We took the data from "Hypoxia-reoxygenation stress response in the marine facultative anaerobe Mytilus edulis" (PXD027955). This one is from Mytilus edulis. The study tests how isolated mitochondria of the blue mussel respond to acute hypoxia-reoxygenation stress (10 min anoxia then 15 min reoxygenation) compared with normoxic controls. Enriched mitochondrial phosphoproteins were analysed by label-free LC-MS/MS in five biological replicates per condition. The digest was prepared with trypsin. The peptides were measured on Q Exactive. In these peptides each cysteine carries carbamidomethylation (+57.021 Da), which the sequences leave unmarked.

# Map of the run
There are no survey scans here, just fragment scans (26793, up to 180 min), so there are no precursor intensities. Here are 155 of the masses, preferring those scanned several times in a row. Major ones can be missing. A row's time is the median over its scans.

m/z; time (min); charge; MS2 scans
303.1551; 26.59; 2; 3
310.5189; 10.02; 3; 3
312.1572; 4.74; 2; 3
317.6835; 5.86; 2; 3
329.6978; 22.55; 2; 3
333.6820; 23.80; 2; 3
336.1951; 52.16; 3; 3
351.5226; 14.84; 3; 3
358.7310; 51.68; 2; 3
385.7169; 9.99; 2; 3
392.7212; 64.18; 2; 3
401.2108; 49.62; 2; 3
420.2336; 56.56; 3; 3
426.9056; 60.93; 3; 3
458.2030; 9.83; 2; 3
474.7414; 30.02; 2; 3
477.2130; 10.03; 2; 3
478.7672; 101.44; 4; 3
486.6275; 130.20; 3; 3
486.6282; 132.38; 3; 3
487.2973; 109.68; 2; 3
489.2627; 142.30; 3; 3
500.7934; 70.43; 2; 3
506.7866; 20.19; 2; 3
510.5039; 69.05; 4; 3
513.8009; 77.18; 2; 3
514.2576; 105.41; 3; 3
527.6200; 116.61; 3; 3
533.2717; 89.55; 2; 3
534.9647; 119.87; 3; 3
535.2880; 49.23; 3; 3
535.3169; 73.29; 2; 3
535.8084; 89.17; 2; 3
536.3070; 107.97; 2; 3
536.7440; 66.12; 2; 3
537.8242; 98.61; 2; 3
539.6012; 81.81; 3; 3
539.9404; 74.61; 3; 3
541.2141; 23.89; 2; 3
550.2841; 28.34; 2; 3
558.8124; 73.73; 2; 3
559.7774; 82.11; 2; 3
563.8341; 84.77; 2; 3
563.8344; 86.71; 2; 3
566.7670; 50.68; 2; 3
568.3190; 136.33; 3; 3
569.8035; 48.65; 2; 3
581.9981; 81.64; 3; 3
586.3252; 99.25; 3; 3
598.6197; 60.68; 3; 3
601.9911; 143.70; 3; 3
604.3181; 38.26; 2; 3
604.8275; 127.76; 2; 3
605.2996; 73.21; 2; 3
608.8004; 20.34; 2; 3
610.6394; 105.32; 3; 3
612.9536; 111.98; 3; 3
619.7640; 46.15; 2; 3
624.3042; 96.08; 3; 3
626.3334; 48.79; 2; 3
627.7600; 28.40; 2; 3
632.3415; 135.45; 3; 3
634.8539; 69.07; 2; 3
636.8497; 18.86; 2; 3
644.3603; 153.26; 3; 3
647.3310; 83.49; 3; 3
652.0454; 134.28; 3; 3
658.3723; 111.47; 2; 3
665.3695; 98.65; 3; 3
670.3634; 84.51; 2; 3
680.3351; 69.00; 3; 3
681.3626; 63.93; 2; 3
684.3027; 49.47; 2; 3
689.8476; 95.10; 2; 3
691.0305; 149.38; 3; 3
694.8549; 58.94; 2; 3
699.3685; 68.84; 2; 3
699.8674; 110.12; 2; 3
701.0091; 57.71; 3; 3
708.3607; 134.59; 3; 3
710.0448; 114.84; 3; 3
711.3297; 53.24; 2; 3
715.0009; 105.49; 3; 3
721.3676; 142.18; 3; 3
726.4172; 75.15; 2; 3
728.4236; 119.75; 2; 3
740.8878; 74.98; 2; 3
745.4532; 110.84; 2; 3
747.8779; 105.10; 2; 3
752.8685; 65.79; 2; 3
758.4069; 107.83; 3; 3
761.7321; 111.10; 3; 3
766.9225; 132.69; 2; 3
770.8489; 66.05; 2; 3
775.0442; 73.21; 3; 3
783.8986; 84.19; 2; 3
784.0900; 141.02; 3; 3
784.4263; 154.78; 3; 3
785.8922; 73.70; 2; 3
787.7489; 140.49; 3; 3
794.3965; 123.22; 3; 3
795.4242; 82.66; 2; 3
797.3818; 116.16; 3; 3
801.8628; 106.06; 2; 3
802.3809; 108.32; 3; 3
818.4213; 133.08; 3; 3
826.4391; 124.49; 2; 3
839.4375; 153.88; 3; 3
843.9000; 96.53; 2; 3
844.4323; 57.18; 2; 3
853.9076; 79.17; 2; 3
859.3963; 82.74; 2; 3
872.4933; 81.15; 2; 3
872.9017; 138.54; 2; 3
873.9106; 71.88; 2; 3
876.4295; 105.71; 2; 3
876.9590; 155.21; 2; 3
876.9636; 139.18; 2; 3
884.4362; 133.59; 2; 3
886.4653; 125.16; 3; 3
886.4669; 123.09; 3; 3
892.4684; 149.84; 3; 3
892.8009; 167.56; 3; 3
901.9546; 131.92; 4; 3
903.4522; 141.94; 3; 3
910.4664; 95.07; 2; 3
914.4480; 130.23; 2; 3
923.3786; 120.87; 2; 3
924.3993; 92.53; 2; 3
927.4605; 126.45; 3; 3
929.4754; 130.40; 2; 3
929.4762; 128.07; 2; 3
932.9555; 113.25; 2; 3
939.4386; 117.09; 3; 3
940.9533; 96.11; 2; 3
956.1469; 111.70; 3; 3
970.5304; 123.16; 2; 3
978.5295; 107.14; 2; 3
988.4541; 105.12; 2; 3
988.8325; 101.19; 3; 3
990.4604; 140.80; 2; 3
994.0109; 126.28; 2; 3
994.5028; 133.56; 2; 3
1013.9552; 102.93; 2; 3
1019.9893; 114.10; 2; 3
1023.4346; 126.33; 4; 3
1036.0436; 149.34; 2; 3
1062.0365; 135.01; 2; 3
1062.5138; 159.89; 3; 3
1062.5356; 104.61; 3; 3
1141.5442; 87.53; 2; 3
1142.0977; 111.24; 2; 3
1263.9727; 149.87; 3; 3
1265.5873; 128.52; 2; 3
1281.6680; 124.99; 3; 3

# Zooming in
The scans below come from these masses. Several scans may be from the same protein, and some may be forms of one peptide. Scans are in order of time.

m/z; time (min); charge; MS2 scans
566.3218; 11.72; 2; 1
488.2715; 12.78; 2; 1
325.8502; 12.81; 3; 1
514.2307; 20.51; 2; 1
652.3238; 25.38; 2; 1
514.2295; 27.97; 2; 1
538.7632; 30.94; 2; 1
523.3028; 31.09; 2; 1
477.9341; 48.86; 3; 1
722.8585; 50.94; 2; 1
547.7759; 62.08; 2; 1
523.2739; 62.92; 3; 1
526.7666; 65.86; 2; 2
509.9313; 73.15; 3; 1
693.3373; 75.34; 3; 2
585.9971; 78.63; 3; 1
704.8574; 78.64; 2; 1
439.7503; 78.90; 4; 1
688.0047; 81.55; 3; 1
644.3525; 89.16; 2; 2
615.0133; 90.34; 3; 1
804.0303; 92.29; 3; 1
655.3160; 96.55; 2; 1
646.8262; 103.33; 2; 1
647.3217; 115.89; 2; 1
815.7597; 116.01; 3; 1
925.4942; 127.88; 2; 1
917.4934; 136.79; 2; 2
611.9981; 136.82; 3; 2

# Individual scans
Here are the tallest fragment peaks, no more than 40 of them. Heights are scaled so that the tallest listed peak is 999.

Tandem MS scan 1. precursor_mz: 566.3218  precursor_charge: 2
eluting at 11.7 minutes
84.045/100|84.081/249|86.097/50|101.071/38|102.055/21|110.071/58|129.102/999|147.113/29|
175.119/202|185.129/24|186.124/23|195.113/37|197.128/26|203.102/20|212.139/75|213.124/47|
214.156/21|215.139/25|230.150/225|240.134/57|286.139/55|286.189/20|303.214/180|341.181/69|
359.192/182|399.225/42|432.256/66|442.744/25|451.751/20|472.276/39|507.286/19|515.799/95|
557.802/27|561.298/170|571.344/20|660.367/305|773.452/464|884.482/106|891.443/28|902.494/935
Suggested sequence: TKELVEEKR 99%
Source protein: Guanylate cyclase (MEDL_20073, A0A8S3RGD5)
Marked peaks:
y1 +R	175.119
y2 +K	303.214
y3 +E	432.256
y4 +E	561.298
y5 +V	660.367
y6 +L	773.452
y7 +E	902.494
y7²⁺	451.751
y8²⁺ +K	515.799
b2 +TK	230.150
b3 +E	359.192
b4 +L	472.276
b5 +V	571.344
y2-NH3	286.189
y7-H2O	884.482
y7-H2O²⁺	442.744
y8-NH3²⁺	507.286
b2-H2O	212.139
b2-NH3	213.124
b3-H2O	341.181
E-H2O immonium	84.045
K-NH3 immonium	84.081
L/I immonium	86.097
E immonium	102.055

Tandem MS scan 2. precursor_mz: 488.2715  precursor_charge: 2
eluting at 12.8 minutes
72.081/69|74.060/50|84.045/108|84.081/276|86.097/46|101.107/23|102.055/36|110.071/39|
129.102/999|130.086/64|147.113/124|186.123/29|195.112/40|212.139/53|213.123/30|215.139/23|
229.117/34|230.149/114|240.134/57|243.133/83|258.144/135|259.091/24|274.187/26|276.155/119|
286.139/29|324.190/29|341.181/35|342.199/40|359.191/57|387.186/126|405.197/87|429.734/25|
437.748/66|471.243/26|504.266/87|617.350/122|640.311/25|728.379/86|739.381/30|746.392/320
Against scan 1, this peptide measures about 156.10 Da lighter. Recurring here: that scan's b2 and b3. Moved by the same mass: that scan's y2 to 147.113 (y1 here), y3 to 276.155 (y2 here), y4 to 405.197 (y3 here), y5 to 504.266 (y4 here), y6 to 617.350 (y5 here).
Suggested sequence: TKELVEEK 99%
Source protein: Guanylate cyclase (MEDL_20073, A0A8S3RGD5)
Marked peaks:
y1 +K	147.113
y2 +E	276.155
y3 +E	405.197
y4 +V	504.266
y5 +L	617.350
y6 +E	746.392
y7²⁺ +K	437.748
b2 +TK	230.149
b3 +E	359.191
y1-H2O	129.102
y1-NH3	130.086
y2-H2O	258.144
y3-H2O	387.186
y6-H2O	728.379
b2-H2O	212.139
b2-NH3	213.123
b3-H2O	341.181
a1	74.060
int EL-CO	215.139
int VE	229.117
int EL	243.133
int EE	259.091
int ELV-H2O	324.190
int ELV	342.199
int ELVE	471.243
V immonium	72.081
E-H2O immonium	84.045
K-NH3 immonium	84.081
L/I immonium	86.097
K immonium	101.107
E immonium	102.055

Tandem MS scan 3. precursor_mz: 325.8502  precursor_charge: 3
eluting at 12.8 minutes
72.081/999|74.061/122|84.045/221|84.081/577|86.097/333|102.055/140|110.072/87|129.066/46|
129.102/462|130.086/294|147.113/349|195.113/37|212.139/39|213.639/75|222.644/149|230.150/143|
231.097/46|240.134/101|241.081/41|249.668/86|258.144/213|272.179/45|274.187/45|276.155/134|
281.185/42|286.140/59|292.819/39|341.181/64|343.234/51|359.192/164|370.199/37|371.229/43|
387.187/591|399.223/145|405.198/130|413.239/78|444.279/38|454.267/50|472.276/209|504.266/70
Same neutral mass as scan 2, at another charge and at about the same time. Shared peaks include that scan's b2, b3, y1, y2, y3 and y4.
Suggested sequence: TKELVEEK 99%
Source protein: Guanylate cyclase (MEDL_20073, A0A8S3RGD5)
Marked peaks:
y1 +K	147.113
y1²⁺	74.061
y2 +E	276.155
y3 +E	405.198
y4 +V	504.266
b2 +TK	230.150
b3 +E	359.192
b4 +L	472.276
y1-H2O	129.102
y1-NH3	130.086
y2-H2O	258.144
y3-H2O	387.187
b2-H2O	212.139
b3-H2O	341.181
b4-H2O	454.267
a4	444.279
int KEL	371.229
V immonium	72.081
E-H2O immonium	84.045
K-NH3 immonium	84.081
L/I immonium	86.097
E immonium	102.055

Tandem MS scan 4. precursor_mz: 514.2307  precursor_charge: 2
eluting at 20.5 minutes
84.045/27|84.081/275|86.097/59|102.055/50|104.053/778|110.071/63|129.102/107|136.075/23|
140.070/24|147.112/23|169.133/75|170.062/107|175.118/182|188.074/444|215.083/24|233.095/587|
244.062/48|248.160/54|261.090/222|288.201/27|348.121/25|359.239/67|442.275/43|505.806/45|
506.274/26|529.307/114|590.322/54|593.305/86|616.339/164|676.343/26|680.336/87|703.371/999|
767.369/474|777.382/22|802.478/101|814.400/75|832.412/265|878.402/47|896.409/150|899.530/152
Suggested sequence: MESSSM[+15.9949]ALR 99%
Source protein: Guanylate cyclase (MEDL_20073, A0A8S3RGD5)
Marked peaks:
y1 +R	175.118
y2 +L	288.201
y3 +A	359.239
y4 +M[+15.9949]	506.274
y5 +S	593.305
y6 +S	680.336
y7 +S	767.369
y8 +E	896.409
b2 +ME	261.090
b3 +S	348.121
y4-CH4SO	442.275
y5-CH4SO	529.307
y6-CH4SO	616.339
y7-CH4SO	703.371
y8-CH4SO	832.412
y8-H2O	878.402
a2	233.095
E-H2O immonium	84.045
L/I immonium	86.097
E immonium	102.055
M immonium	104.053

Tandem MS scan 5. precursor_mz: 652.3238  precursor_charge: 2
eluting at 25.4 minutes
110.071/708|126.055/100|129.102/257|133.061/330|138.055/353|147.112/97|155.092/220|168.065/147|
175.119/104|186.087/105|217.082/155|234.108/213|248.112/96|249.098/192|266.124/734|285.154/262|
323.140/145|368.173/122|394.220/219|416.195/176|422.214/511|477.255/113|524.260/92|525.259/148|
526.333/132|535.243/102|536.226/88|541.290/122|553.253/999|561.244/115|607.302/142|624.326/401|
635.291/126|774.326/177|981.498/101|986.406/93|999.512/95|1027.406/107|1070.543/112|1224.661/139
Suggested sequence: KGQLVEQESATN 90%
Source protein: PrlC (MEDL_37954, A0A8S3SVN8)
Marked peaks:
y1 +N	133.061
y2 +T	234.108
b5	526.333
b9	999.512
b10 +A	1070.543
y2-NH3	217.082
b9-H2O	981.498

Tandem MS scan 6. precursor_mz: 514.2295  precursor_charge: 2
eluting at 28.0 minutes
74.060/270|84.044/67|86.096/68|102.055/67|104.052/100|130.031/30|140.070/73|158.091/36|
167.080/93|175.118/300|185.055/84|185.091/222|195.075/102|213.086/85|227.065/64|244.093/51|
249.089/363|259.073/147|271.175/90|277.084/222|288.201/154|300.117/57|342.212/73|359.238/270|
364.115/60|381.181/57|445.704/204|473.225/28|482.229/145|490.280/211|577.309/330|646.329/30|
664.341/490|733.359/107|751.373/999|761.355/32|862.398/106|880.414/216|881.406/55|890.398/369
The same precursor as scan 4, but 7 min later. A modification may sit on another residue here, which would move the fragments between the two sites. Recurring here: that scan's y1, y2 and y3.
Suggested sequence: M[+15.9949]ESSSMALR 99%
Source protein: Guanylate cyclase (MEDL_20073, A0A8S3RGD5)
Marked peaks:
y1 +R	175.118
y2 +L	288.201
y3 +A	359.238
y4 +M	490.280
y5 +S	577.309
y6 +S	664.341
y7 +S	751.373
y8 +E	880.414
b2 +M[+15.9949]E	277.084
b3 +S	364.115
y1-NH3	158.091
y2-NH3	271.175
y3-NH3	342.212
y6-H2O	646.329
y7-H2O	733.359
y8-H2O	862.398
b2-CH4SO	213.086
b2-H2O	259.073
b3-CH4SO	300.117
a2	249.089
precursor-CH4SO²⁺	482.229
E-H2O immonium	84.044
L/I immonium	86.096
E immonium	102.055
M immonium	104.052

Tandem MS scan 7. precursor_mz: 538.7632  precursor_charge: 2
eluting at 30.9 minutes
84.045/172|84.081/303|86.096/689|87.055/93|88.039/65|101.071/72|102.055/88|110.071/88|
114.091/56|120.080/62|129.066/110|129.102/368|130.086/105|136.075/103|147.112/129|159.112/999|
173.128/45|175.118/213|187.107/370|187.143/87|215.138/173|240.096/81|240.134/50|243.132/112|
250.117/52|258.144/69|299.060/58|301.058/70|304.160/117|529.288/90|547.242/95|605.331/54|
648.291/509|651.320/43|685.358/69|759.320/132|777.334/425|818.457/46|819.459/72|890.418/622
Suggested sequence: SVLETNEER 99%
Source protein: Uncharacterized protein (MEDL_18909, A0A8S3R6W1)
Marked peaks:
y1 +R	175.118
y2 +E	304.160
y4 +NE	547.242
y5 +T	648.291
y6 +E	777.334
y7 +L	890.418
b2 +SV	187.107
y6-H2O	759.320
a2	159.112
int LE-CO	215.138
int LE	243.132
E-H2O immonium	84.045
L/I immonium	86.096
N immonium	87.055
E immonium	102.055

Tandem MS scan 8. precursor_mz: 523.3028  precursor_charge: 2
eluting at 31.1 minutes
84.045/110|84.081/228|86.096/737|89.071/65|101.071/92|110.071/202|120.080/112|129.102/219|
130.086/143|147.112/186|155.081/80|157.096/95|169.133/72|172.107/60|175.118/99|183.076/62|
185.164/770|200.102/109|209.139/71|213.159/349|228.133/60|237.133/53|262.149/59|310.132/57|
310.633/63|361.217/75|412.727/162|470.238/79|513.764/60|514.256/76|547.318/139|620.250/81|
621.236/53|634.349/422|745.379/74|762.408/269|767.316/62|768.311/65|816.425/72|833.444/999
Suggested sequence: VIAQSSVVSR 99%
Source protein: Carboxylic ester hydrolase (MEDL_38489, A0A8S3SUS3)
Marked peaks:
y1 +R	175.118
y2 +S	262.149
y3 +V	361.217
y5 +SV	547.318
y6 +S	634.349
y7 +Q	762.408
y8 +A	833.444
b2 +VI	213.159
y7-NH3	745.379
y8-NH3	816.425
a2	185.164
int AQ-CO	172.107
int AQ	200.102
Q-NH3 immonium	84.045
L/I immonium	86.096
Q immonium	101.071

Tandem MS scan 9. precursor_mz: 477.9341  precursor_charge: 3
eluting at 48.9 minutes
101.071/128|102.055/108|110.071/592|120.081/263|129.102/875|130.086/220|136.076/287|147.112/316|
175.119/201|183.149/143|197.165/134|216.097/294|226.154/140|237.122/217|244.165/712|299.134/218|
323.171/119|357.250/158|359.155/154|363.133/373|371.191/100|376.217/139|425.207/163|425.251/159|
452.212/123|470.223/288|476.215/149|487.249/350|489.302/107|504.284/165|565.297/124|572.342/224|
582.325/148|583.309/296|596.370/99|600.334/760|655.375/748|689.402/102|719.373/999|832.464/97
Suggested sequence: KTEQLISQM[+15.9949]LPK 99%
Source protein: Guanylate cyclase (MEDL_20073, A0A8S3RGD5)
Marked peaks:
y1 +K	147.112
y2 +P	244.165
y3 +L	357.250
y4 +M[+15.9949]	504.284
y6 +SQ	719.373
y7 +I	832.464
b4	487.249
b5 +L	600.334
y1-H2O	129.102
y1-NH3	130.086
y2-H2O	226.154
y6-CH4SO	655.375
b4-NH3	470.223
b5-H2O	582.325
b5-NH3	583.309
a5	572.342
int SQ	216.097
int TEQ	359.155
int SQM[+15.9949]	363.133
int EQL	371.191
int ISQM[+15.9949]	476.215
Q immonium	101.071
E immonium	102.055

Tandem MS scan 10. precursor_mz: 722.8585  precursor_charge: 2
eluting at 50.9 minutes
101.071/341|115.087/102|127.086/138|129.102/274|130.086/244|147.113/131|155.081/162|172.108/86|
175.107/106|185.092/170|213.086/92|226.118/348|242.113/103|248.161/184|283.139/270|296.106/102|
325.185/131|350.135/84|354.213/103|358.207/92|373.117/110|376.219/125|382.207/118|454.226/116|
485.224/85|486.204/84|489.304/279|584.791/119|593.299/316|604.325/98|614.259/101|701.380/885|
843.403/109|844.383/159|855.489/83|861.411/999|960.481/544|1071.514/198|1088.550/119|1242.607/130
Suggested sequence: TTGPQVCPDLQTK 99%
Source protein: CHCHD3 (MEDL_54323, A0A8S3UF83)
Marked peaks:
y1 +K	147.113
y2 +T	248.161
y3 +Q	376.219
y4 +L	489.304
y5 +D	604.325
y6 +P	701.380
y7 +C	861.411
y8 +V	960.481
y9 +Q	1088.550
y10²⁺ +P	593.299
y11 +G	1242.607
y1-H2O	129.102
y1-NH3	130.086
y3-H2O	358.207
y7-H2O	843.403
y7-NH3	844.383
y9-NH3	1071.514
y10-NH3²⁺	584.791
b2-H2O	185.092
b3-H2O	242.113
a2	175.107
int GP-CO	127.086
int GP	155.081
int PD	213.086
int PQ	226.118
int GPQ	283.139
int PQV	325.185
int CPD	373.117
int GPQV	382.207
int PDLQ	454.226
int CPDL	486.204
Q immonium	101.071

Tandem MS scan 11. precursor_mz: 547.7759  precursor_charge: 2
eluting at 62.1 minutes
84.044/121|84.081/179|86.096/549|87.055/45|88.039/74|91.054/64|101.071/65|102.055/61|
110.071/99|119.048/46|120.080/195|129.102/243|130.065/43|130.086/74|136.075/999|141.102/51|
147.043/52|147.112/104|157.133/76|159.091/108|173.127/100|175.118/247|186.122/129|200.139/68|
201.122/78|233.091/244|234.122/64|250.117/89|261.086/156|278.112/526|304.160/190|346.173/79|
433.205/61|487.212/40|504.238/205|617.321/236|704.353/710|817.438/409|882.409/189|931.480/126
Suggested sequence: YNISLAEER 99%
Source protein: E1.3.3.6 (MEDL_4400, A0A8S3PY99)
Marked peaks:
y1 +R	175.118
y2 +E	304.160
y3 +E	433.205
y4 +A	504.238
y5 +L	617.321
y6 +S	704.353
y7 +I	817.438
y8 +N	931.480
b2 +YN	278.112
y4-NH3	487.212
b2-NH3	261.086
a2	250.117
int IS-CO	173.127
int IS	201.122
E-H2O immonium	84.044
L/I immonium	86.096
N immonium	87.055
E immonium	102.055
Y immonium	136.075

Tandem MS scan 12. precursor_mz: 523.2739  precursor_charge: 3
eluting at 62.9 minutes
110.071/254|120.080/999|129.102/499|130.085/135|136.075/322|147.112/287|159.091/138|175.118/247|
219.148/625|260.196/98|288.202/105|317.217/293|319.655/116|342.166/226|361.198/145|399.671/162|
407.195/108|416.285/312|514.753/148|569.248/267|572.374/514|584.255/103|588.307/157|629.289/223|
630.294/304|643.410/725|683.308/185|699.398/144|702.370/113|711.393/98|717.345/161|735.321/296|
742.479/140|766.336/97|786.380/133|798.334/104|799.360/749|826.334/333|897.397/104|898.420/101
Suggested sequence: VGMHSGPCVAGVVGLK 99%
Source protein: Guanylate cyclase (MEDL_20073, A0A8S3RGD5)
Marked peaks:
y1 +K	147.112
y2 +L	260.196
y3 +G	317.217
y4 +V	416.285
y6 +GV	572.374
y7 +A	643.410
y8 +V	742.479
b6	569.248
b8 +PC	826.334
y1-NH3	130.085
a2	129.102
a8	798.334
H immonium	110.071

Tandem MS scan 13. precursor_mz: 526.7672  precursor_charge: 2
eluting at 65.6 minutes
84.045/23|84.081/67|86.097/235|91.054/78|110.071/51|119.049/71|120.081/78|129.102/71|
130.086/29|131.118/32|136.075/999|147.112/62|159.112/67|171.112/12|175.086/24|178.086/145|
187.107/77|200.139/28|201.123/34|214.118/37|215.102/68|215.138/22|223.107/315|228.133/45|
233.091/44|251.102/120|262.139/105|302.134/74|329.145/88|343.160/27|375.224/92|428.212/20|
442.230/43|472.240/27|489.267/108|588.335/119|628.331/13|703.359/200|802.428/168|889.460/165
Suggested sequence: VDVNTVYDK 80% / SLAEYLNDK 5%
More than one peptide fits the precursor and some of the fragments.
Source protein: Transmembrane protein 151 homolog,Transmembrane protein 151A,Transmembrane protein 151B (MEDL_53092, A0A8S3UB81), if the peptide is right
Marked peaks (first sequence):
y1 +K	147.112
y2 +D	262.139
b2 +VD	215.102
b4 +VN	428.212
b6 +TV	628.331
y1-H2O	129.102
y1-NH3	130.086
a2	187.107
int DVN	329.145
K-NH3 immonium	84.081
Y immonium	136.075

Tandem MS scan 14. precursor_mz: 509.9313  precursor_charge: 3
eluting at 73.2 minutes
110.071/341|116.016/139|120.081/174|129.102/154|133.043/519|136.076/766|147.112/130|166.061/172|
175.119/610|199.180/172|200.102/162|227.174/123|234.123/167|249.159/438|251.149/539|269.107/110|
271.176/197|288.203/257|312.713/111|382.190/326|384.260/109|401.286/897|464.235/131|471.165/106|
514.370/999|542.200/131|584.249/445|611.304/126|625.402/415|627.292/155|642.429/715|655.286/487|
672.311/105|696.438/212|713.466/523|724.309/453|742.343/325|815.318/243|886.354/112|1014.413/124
Suggested sequence: IHMSDACAQILIR 99%
Source protein: Guanylate cyclase (MEDL_20073, A0A8S3RGD5)
Marked peaks:
y1 +R	175.119
y2 +I	288.203
y3 +L	401.286
y4 +I	514.370
y5 +Q	642.429
y6 +A	713.466
b2 +IH	251.149
b3 +M	382.190
b5 +SD	584.249
b6 +A	655.286
b7 +C	815.318
b8 +A	886.354
b9 +Q	1014.413
y2-NH3	271.176
y3-NH3	384.260
y5-NH3	625.402
y6-NH3	696.438
a6	627.292
int IL-CO	199.180
int AQ	200.102
int IL	227.174
int HM	269.107
int HMSD	471.165
H immonium	110.071
C(cam) immonium	133.043

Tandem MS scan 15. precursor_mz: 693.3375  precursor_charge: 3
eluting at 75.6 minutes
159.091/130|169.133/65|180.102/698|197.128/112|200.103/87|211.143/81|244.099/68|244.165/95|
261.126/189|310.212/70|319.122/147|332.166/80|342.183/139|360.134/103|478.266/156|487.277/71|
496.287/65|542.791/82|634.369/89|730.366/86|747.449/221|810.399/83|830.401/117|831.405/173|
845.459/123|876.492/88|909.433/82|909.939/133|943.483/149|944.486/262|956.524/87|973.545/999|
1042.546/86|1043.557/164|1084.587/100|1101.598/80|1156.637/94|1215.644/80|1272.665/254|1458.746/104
Suggested sequence: LM[+15.9949]AQCWGNQPELRPSFK 99%
Source protein: Guanylate cyclase (MEDL_20073, A0A8S3RGD5)
Marked peaks:
y4	478.266
y5 +R	634.369
y6 +L	747.449
y7 +E	876.492
y8 +P	973.545
y8²⁺	487.277
y9 +Q	1101.598
y10 +N	1215.644
y11 +G	1272.665
y12 +W	1458.746
y15²⁺ +AQC	909.433
b2 +LM[+15.9949]	261.126
b3 +A	332.166
y8-NH3	956.524
y9-NH3	1084.587
y9-NH3²⁺	542.791
b2-CH4SO	197.128
int AQ	200.103
int AQC	360.134
int PELR	496.287
W immonium	159.091
y15²⁺+i	909.939

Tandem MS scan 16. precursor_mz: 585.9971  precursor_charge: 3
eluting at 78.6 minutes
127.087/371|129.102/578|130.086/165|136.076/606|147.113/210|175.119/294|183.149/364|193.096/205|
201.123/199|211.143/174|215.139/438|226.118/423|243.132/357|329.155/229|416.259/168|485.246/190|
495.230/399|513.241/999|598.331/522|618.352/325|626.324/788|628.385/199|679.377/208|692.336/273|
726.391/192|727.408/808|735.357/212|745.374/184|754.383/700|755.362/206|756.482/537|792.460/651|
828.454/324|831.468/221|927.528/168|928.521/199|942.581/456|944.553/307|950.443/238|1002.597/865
Suggested sequence: GRDPSIQPILEQFKK 99%
Source protein: PrlC (MEDL_37954, A0A8S3SVN8)
Marked peaks:
y1 +K	147.113
y5	679.377
y6 +L	792.460
y8 +PI	1002.597
b3 +GRD	329.155
b5 +PS	513.241
b6 +I	626.324
b7 +Q	754.383
y1-H2O	129.102
y1-NH3	130.086
b5-H2O	495.230
a5	485.246
a6	598.331
a7	726.391

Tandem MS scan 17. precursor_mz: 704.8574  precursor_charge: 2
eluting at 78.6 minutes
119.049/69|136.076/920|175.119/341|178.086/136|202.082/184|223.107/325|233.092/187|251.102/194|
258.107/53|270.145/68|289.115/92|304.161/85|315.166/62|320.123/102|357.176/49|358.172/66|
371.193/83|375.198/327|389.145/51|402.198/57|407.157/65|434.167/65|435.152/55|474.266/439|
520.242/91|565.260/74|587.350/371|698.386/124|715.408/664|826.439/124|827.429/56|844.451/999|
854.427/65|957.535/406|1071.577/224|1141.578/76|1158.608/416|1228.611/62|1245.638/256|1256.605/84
Suggested sequence: YSSNLEQIVAER 99%
Source protein: Guanylate cyclase (MEDL_20073, A0A8S3RGD5)
Marked peaks:
y1 +R	175.119
y2 +E	304.161
y3 +A	375.198
y4 +V	474.266
y5 +I	587.350
y6 +Q	715.408
y7 +E	844.451
y8 +L	957.535
y9 +N	1071.577
y10 +S	1158.608
y11 +S	1245.638
b2 +YS	251.102
b5 +SNL	565.260
y3-NH3	358.172
y6-NH3	698.386
y7-H2O	826.439
y7-NH3	827.429
y10-NH3	1141.578
y11-NH3	1228.611
b2-H2O	233.092
b3-H2O	320.123
b4-H2O	434.167
b4-NH3	435.152
a2	223.107
int SN	202.082
int EQ	258.107
int SSN	289.115
int SNL	315.166
int NLE	357.176
int LEQ	371.193
int SSNL	402.198
Y immonium	136.076

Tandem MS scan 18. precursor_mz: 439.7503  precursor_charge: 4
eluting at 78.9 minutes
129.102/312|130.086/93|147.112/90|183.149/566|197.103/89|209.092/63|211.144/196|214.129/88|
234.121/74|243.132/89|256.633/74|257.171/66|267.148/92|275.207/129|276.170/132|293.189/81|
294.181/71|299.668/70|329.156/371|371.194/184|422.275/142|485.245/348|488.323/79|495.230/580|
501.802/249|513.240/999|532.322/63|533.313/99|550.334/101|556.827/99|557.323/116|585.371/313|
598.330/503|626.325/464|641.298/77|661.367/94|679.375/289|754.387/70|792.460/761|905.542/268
The same neutral mass as scan 16, at another charge and at about the same time. Shared peaks include scan 16's b3, b5, b6, b7, y1, y5 and y6.
Suggested sequence: GRDPSIQPILEQFKK 99%
Source protein: PrlC (MEDL_37954, A0A8S3SVN8)
Marked peaks:
y1 +K	147.112
y2 +K	275.207
y3 +F	422.275
y4 +Q	550.334
y5 +E	679.375
y6 +L	792.460
y7 +I	905.542
y8²⁺ +P	501.802
b2 +GR	214.129
b3 +D	329.156
b5 +PS	513.240
b6 +I	626.325
b7 +Q	754.387
y1-H2O	129.102
y1-NH3	130.086
y4-H2O	532.322
y5-H2O	661.367
y9-H2O²⁺	556.827
y9-NH3²⁺	557.323
b2-NH3	197.103
b5-H2O	495.230
a5	485.245
a6	598.330
int PI-CO	183.149
int PI	211.144
int LE	243.132
int FK	276.170
int LEQ	371.194

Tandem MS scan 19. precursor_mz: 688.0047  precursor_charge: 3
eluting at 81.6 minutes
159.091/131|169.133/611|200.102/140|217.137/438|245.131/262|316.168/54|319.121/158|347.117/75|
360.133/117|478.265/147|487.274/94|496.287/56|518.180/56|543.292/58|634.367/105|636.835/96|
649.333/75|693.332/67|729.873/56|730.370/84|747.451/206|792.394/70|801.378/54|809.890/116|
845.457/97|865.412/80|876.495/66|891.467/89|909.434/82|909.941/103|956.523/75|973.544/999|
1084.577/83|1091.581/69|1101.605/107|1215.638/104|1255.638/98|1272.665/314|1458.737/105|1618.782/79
Relative to scan 15, this peptide measures about 16.00 Da lighter. Recurring here: scan 15's y7, y8, y8²⁺, y9, y10, y11, y12 and y15²⁺. Moved by the same mass: scan 15's b2 to 245.131, b3 to 316.168.
Suggested sequence: LMAQCWGNQPELRPSFK 99%
Source protein: Guanylate cyclase (MEDL_20073, A0A8S3RGD5)
Marked peaks:
y4	478.265
y5 +R	634.367
y6 +L	747.451
y7 +E	876.495
y8 +P	973.544
y8²⁺	487.274
y9 +Q	1101.605
y10 +N	1215.638
y11 +G	1272.665
y11²⁺	636.835
y12 +W	1458.737
y12²⁺	729.873
y13 +C	1618.782
y13²⁺	809.890
y15²⁺ +AQ	909.434
b2 +LM	245.131
b3 +A	316.168
y8-NH3	956.523
y9-NH3	1084.577
y11-NH3	1255.638
y13-NH3²⁺	801.378
y14-NH3²⁺	865.412
a2	217.137
int AQ	200.102
int CW-CO	319.121
int CW	347.117
int AQC	360.133
int PELR	496.287
int CWGN	518.180
W immonium	159.091
y12²⁺+i	730.370
y15²⁺+i	909.941

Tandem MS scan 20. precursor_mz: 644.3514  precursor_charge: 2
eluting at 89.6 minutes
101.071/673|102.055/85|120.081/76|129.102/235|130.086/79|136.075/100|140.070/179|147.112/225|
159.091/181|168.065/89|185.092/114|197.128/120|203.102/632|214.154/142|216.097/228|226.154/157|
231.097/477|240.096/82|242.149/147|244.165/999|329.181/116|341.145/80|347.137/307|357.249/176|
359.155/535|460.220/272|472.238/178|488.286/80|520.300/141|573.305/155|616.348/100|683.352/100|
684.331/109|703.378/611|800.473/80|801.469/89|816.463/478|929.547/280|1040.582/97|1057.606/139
Against scan 9, the neutral mass is about 144.09 Da lighter. Shared peaks include that scan's y1, y2 and y3.
Suggested sequence: TEQLISQMLPK 99%
Source protein: Guanylate cyclase (MEDL_20073, A0A8S3RGD5)
Marked peaks:
y1 +K	147.112
y2 +P	244.165
y3 +L	357.249
y4 +M	488.286
y5 +Q	616.348
y6 +S	703.378
y7 +I	816.463
y8 +L	929.547
y9 +Q	1057.606
b2 +TE	231.097
b3 +Q	359.155
b4 +L	472.238
y1-H2O	129.102
y1-NH3	130.086
y2-H2O	226.154
y9-NH3	1040.582
y9-H2O²⁺	520.300
b3-H2O	341.145
a2	203.102
int QL-CO	214.154
int SQ	216.097
int QL	242.149
int ISQ	329.181
int SQM	347.137
int ISQM	460.220
Q immonium	101.071
E immonium	102.055

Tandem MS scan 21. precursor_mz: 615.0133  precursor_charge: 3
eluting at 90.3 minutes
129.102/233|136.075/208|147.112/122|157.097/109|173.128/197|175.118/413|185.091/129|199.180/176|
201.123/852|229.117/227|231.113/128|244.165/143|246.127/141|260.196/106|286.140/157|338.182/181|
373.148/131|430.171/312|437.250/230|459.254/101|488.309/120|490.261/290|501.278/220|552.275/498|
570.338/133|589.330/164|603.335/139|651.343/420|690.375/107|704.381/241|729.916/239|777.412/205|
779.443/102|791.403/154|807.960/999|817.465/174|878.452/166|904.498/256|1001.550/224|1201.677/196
Suggested sequence: DLGVTRPLLTSTVTVDR 99%
Source protein: Exocyst complex component Sec8 (MEDL_23545, A0A8S3RMI5)
Marked peaks:
y1 +R	175.118
y4 +TVD	490.261
y5 +V	589.330
y6 +T	690.375
y7 +S	777.412
y8 +T	878.452
y11 +PLL	1201.677
y13²⁺ +TR	729.916
y14²⁺ +V	779.443
y15²⁺ +G	807.960
b2 +DL	229.117
b3 +G	286.140
a2	201.123
int GV-CO	129.102
int GV	157.097

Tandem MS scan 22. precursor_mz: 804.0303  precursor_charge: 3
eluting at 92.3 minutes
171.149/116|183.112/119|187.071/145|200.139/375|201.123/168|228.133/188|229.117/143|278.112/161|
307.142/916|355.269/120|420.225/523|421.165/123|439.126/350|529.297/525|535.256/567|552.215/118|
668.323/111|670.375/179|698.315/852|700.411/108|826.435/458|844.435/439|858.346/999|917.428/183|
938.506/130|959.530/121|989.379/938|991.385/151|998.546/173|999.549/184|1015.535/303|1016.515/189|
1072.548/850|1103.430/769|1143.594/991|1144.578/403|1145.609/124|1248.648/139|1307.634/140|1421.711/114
Suggested sequence: KIIEGESSLDAYNMCYDLCK as its M+1 isotope 99%
Source protein: PrlC (MEDL_37954, A0A8S3SVN8)
Marked peaks:
y2 +CK	307.142
y3 +L	420.225
y4 +D	535.256
y5 +Y	698.315
y6 +C	858.346
y7 +M	989.379
y8 +N	1103.430
y8²⁺	552.215
b3 +KII	355.269
b6 +EGE	670.375
b8 +SS	844.435
b10 +LD	1072.548
b11 +A	1143.594
y6-NH3²⁺	421.165
b8-H2O	826.435
int SL-H2O	183.112
int EG	187.071
int SL	201.123
int LD	229.117
int YN	278.112
int CYD	439.126

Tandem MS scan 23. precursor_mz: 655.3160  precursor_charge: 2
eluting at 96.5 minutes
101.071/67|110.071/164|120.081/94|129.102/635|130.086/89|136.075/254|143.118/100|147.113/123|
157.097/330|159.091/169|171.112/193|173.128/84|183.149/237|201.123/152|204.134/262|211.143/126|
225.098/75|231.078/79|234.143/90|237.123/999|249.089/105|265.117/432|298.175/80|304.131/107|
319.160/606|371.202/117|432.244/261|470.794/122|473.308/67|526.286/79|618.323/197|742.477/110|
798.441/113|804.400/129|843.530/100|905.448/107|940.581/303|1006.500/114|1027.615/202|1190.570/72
Suggested sequence: GVM[+15.9949]TTWWIN[+0.9840]GK 99%
Source protein: Guanylate cyclase (MEDL_20073, A0A8S3RGD5)
Marked peaks:
y1 +K	147.113
y2 +G	204.134
y3 +N[+0.9840]	319.160
y4 +I	432.244
y5 +W	618.323
y6 +W	804.400
y7 +T	905.448
y8 +T	1006.500
b2 +GV	157.097
b3 +M[+15.9949]	304.131
y1-NH3	130.086
a2	129.102
int M[+15.9949]T-H2O	231.078
int M[+15.9949]T	249.089
W immonium	159.091

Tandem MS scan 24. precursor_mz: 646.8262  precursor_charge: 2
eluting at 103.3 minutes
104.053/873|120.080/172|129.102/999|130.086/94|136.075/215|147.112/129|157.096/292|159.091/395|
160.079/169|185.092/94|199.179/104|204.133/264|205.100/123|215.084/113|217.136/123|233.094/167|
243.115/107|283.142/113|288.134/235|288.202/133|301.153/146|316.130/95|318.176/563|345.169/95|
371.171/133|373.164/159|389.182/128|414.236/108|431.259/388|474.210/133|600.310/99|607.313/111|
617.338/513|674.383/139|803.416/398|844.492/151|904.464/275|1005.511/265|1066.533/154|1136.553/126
Against scan 23, this peptide measures about 16.98 Da lighter. Shared peaks include that scan's b2, y1 and y2.
Suggested sequence: GVMTTWWINGK 99%
Source protein: Guanylate cyclase (MEDL_20073, A0A8S3RGD5)
Marked peaks:
y1 +K	147.112
y2 +G	204.133
y3 +N	318.176
y4 +I	431.259
y5 +W	617.338
y6 +W	803.416
y7 +T	904.464
y8 +T	1005.511
y9 +M	1136.553
b2 +GV	157.096
b3 +M	288.134
b4 +T	389.182
y1-NH3	130.086
y3-NH3	301.153
y4-NH3	414.236
y5-NH3	600.310
b4-H2O	371.171
a2	129.102
int MT-CO	205.100
int MT-H2O	215.084
int MT	233.094
int WW-CO	345.169
int WW	373.164
int TWW	474.210
M immonium	104.053
W immonium	159.091

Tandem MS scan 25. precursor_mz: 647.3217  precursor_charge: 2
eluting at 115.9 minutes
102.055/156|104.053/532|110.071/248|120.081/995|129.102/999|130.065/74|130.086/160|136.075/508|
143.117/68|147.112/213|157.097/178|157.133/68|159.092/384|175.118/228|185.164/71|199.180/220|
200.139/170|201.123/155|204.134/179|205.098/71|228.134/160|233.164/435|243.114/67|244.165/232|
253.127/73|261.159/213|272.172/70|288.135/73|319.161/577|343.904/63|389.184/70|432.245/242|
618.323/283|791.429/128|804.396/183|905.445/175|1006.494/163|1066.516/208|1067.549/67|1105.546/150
Compared with scan 24, the neutral mass is about 0.99 Da heavier. Shared peaks include that scan's b2, b3, b4, y1 and y2. Shifted by that mass: that scan's y3 to 319.161, y4 to 432.245, y5 to 618.323, y6 to 804.396, y7 to 905.445.
Suggested sequence: GVMTTWWIN[+0.9840]GK 99%
Source protein: Guanylate cyclase (MEDL_20073, A0A8S3RGD5)
Marked peaks:
y1 +K	147.112
y2 +G	204.134
y3 +N[+0.9840]	319.161
y4 +I	432.245
y5 +W	618.323
y6 +W	804.396
y7 +T	905.445
y8 +T	1006.494
b2 +GV	157.097
b3 +M	288.135
b4 +T	389.184
y1-NH3	130.086
a2	129.102
M immonium	104.053
W immonium	159.092

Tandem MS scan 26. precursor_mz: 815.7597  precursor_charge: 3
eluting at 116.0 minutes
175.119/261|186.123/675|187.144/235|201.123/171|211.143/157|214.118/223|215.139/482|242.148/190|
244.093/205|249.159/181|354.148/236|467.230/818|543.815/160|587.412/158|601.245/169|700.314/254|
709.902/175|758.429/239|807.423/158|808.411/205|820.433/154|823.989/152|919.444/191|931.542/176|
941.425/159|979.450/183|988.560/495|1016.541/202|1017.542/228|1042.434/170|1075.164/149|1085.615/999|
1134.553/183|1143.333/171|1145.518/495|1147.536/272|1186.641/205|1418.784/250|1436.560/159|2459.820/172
Suggested sequence: NVEEEVMKGEITPGTGADLLLTK as its M+1 isotope 90%
Source protein: ArgK (MEDL_58301, A0A8S3UVS9)
Marked peaks:
y5	587.412
y9	931.542
y10 +G	988.560
y11 +P	1085.615
b2 +NV	214.118
b5 +EEE	601.245
b6 +V	700.314
b10	1145.518
a2	186.123
int GAD	244.093

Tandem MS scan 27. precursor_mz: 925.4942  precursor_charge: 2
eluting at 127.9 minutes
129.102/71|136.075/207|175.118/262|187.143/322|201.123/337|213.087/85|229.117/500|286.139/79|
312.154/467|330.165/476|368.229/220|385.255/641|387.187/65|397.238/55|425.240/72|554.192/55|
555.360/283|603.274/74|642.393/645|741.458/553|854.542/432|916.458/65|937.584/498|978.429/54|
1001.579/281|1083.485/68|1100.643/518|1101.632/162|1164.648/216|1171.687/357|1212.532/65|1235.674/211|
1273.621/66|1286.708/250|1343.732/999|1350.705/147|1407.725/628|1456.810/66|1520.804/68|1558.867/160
Suggested sequence: VETIGDAYM[+15.9949]IVSGLPIR 99%
Source protein: Guanylate cyclase (MEDL_20073, A0A8S3RGD5)
Marked peaks:
y1 +R	175.118
y3 +PI	385.255
y5 +GL	555.360
y6 +S	642.393
y7 +V	741.458
y8 +I	854.542
y9 +M[+15.9949]	1001.579
y10 +Y	1164.648
y11 +A	1235.674
y12 +D	1350.705
y13 +G	1407.725
y14 +I	1520.804
b2 +VE	229.117
b3 +T	330.165
y3-NH3	368.229
y9-CH4SO	937.584
y10-CH4SO	1100.643
y11-CH4SO	1171.687
y12-CH4SO	1286.708
y13-CH4SO	1343.732
y14-CH4SO	1456.810
b3-H2O	312.154
b4-H2O	425.240
b9-H2O	978.429
a2	201.123
int IGD	286.139
int TIGD	387.187
Y immonium	136.075

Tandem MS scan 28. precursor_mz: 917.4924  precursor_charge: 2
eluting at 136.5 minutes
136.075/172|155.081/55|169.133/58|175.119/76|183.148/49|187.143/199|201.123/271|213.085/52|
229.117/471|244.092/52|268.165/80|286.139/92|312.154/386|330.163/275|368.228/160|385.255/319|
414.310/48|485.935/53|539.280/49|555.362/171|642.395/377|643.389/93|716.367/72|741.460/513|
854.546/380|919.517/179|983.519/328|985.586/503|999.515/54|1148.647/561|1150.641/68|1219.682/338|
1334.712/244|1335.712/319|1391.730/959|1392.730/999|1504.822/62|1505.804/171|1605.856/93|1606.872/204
Compared with scan 27, the neutral mass is about 16.00 Da lighter. The peaks in common include scan 27's b2, b3, y1, y3, y5, y6, y7 and y8. Shifted by that mass: that scan's y9 to 985.586, y10 to 1148.647, y11 to 1219.682, y12 to 1334.712, y13 to 1391.730.
Suggested sequence: VETIGDAYMIVSGLPIR 99%
Source protein: Guanylate cyclase (MEDL_20073, A0A8S3RGD5)
Marked peaks:
y1 +R	175.119
y3 +PI	385.255
y5 +GL	555.362
y6 +S	642.395
y7 +V	741.460
y8 +I	854.546
y9 +M	985.586
y10 +Y	1148.647
y11 +A	1219.682
y12 +D	1334.712
y13 +G	1391.730
y14 +I	1504.822
y15 +T	1605.856
b2 +VE	229.117
b3 +T	330.163
y3-NH3	368.228
b3-H2O	312.154
a2	201.123
int GDA	244.092
int GLP	268.165
int IGD	286.139
Y immonium	136.075
y12+i	1335.712
y13+i	1392.730

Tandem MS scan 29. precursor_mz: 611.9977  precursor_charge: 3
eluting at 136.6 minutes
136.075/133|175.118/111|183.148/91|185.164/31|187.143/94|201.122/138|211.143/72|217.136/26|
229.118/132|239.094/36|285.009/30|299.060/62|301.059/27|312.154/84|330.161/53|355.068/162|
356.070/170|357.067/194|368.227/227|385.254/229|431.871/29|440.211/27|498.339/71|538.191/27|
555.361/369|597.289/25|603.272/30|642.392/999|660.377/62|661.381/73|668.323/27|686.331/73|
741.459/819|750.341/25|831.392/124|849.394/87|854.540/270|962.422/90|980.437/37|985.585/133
The same neutral mass as scan 28, in a different charge state and at about the same time. The peaks in common include scan 28's b3, y1, y3, y5, y6, y7, y8 and y9.
Suggested sequence: VETIGDAYMIVSGLPIR 99%
Source protein: Guanylate cyclase (MEDL_20073, A0A8S3RGD5)
Marked peaks:
y1 +R	175.118
y3 +PI	385.254
y4 +L	498.339
y5 +G	555.361
y6 +S	642.392
y7 +V	741.459
y8 +I	854.540
y9 +M	985.585
b2 +VE	229.118
b3 +T	330.161
b7	686.331
b8 +Y	849.394
b9 +M	980.437
y3-NH3	368.227
b3-H2O	312.154
b6-H2O	597.289
b7-H2O	668.323
b8-H2O	831.392
b9-H2O	962.422
a2	201.122
int LP-CO	183.148
int LP	211.143
Y immonium	136.075

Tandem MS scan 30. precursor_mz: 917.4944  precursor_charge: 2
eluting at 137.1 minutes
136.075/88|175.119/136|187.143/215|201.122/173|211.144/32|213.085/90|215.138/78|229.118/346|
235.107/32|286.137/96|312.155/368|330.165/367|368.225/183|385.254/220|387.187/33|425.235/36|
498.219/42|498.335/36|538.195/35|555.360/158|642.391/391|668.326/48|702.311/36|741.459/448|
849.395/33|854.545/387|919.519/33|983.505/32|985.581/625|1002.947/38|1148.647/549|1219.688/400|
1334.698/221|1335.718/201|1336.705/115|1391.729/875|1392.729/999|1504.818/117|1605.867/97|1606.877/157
Same neutral mass as scan 29, at another charge and at about the same time. Shared peaks include scan 29's y1, y3, y4, y5, y6, y7, y8 and y9.
Suggested sequence: VETIGDAYMIVSGLPIR 99%
Source protein: Guanylate cyclase (MEDL_20073, A0A8S3RGD5)
Marked peaks:
y1 +R	175.119
y3 +PI	385.254
y4 +L	498.335
y5 +G	555.360
y6 +S	642.391
y7 +V	741.459
y8 +I	854.545
y9 +M	985.581
y10 +Y	1148.647
y11 +A	1219.688
y12 +D	1334.698
y13 +G	1391.729
y14 +I	1504.818
y15 +T	1605.867
b2 +VE	229.118
b3 +T	330.165
b8	849.395
y3-NH3	368.225
b3-H2O	312.155
b4-H2O	425.235
b7-H2O	668.326
a2	201.122
int TI-CO	187.143
int LP	211.144
int TI	215.138
int AY	235.107
int IGD	286.137
int TIGD	387.187
Y immonium	136.075
y13+i	1392.729
y15+i	1606.877

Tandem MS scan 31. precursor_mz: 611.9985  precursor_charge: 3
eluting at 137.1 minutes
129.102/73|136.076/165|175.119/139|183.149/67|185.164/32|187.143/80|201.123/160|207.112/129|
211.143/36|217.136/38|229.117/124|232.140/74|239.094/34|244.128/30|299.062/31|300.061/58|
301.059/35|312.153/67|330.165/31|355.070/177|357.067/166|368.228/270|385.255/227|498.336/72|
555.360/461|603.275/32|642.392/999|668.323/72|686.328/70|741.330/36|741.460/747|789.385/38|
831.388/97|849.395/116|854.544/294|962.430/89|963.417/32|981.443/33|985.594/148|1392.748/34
Same neutral mass as scan 30, in a different charge state and at about the same time. Recurring here: scan 30's b8, y1, y3, y4, y5, y6, y7 and y8.
Suggested sequence: VETIGDAYMIVSGLPIR 99%
Source protein: Guanylate cyclase (MEDL_20073, A0A8S3RGD5)
Marked peaks:
y1 +R	175.119
y3 +PI	385.255
y4 +L	498.336
y5 +G	555.360
y6 +S	642.392
y7 +V	741.460
y8 +I	854.544
b2 +VE	229.117
b3 +T	330.165
b7	686.328
b8 +Y	849.395
y3-NH3	368.228
b3-H2O	312.153
b7-H2O	668.323
b8-H2O	831.388
b9-H2O	962.430
a2	201.123
int LP-CO	183.149
int LP	211.143
int VSG	244.128
Y immonium	136.076

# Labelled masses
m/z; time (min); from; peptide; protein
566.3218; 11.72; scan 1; TKELVEEKR; Guanylate cyclase (A0A8S3RGD5)
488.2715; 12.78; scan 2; TKELVEEK; Guanylate cyclase (A0A8S3RGD5)
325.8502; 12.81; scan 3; TKELVEEK; Guanylate cyclase (A0A8S3RGD5)
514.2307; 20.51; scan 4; MESSSM[+15.9949]ALR; Guanylate cyclase (A0A8S3RGD5)
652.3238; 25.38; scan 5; KGQLVEQESATN; PrlC (A0A8S3SVN8)
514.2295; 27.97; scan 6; M[+15.9949]ESSSMALR; Guanylate cyclase (A0A8S3RGD5)
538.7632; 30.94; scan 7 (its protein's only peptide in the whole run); SVLETNEER; Uncharacterized protein (A0A8S3R6W1) (rests on one peptide)
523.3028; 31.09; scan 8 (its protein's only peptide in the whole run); VIAQSSVVSR; Carboxylic ester hydrolase (A0A8S3SUS3) (rests on one peptide)
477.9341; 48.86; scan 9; KTEQLISQM[+15.9949]LPK; Guanylate cyclase (A0A8S3RGD5)
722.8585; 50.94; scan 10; TTGPQVCPDLQTK; CHCHD3 (A0A8S3UF83)
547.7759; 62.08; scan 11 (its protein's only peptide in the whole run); YNISLAEER; E1.3.3.6 (A0A8S3PY99) (rests on one peptide)
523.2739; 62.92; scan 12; VGMHSGPCVAGVVGLK; Guanylate cyclase (A0A8S3RGD5)
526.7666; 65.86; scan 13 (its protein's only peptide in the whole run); VDVNTVYDK (uncertain); Transmembrane protein 151 homolog,Transmembrane protein 151A,Transmembrane protein 151B (A0A8S3UB81), if the peptide is right (rests on one peptide)
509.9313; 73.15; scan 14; IHMSDACAQILIR; Guanylate cyclase (A0A8S3RGD5)
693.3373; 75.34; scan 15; LM[+15.9949]AQCWGNQPELRPSFK; Guanylate cyclase (A0A8S3RGD5)
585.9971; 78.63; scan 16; GRDPSIQPILEQFKK; PrlC (A0A8S3SVN8)
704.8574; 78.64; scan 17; YSSNLEQIVAER; Guanylate cyclase (A0A8S3RGD5)
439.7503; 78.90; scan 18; GRDPSIQPILEQFKK; PrlC (A0A8S3SVN8)
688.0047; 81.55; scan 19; LMAQCWGNQPELRPSFK; Guanylate cyclase (A0A8S3RGD5)
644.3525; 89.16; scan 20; TEQLISQMLPK; Guanylate cyclase (A0A8S3RGD5)
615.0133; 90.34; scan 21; DLGVTRPLLTSTVTVDR; Exocyst complex component Sec8 (A0A8S3RMI5)
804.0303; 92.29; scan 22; KIIEGESSLDAYNMCYDLCK as its M+1 isotope; PrlC (A0A8S3SVN8)
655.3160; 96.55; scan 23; GVM[+15.9949]TTWWIN[+0.9840]GK; Guanylate cyclase (A0A8S3RGD5)
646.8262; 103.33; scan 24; GVMTTWWINGK; Guanylate cyclase (A0A8S3RGD5)
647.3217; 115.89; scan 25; GVMTTWWIN[+0.9840]GK; Guanylate cyclase (A0A8S3RGD5)
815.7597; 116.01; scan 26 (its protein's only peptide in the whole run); NVEEEVMKGEITPGTGADLLLTK as its M+1 isotope; ArgK (A0A8S3UVS9) (rests on one peptide)
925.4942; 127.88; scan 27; VETIGDAYM[+15.9949]IVSGLPIR; Guanylate cyclase (A0A8S3RGD5)
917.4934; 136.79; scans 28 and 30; VETIGDAYMIVSGLPIR; Guanylate cyclase (A0A8S3RGD5)
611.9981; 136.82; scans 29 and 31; VETIGDAYMIVSGLPIR; Guanylate cyclase (A0A8S3RGD5)

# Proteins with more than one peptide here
- Scans 1, 2, 3, 4, 6, 9, 12, 14, 15, 17, 19, 20, 23, 24, 25, 27, 28, 29, 30 and 31: 11 peptides of Guanylate cyclase (MEDL_20073, A0A8S3RGD5). These scans cover residues 1340-1356, 1383-1415, 1480-1496, 1533-1548, 1565-1586 and 1604-1614 of its 1636 residues.
- Scans 5, 16, 18 and 22: 3 peptides of PrlC (MEDL_37954, A0A8S3SVN8). These scans cover residues 299-318 and 400-425 of its 425 residues.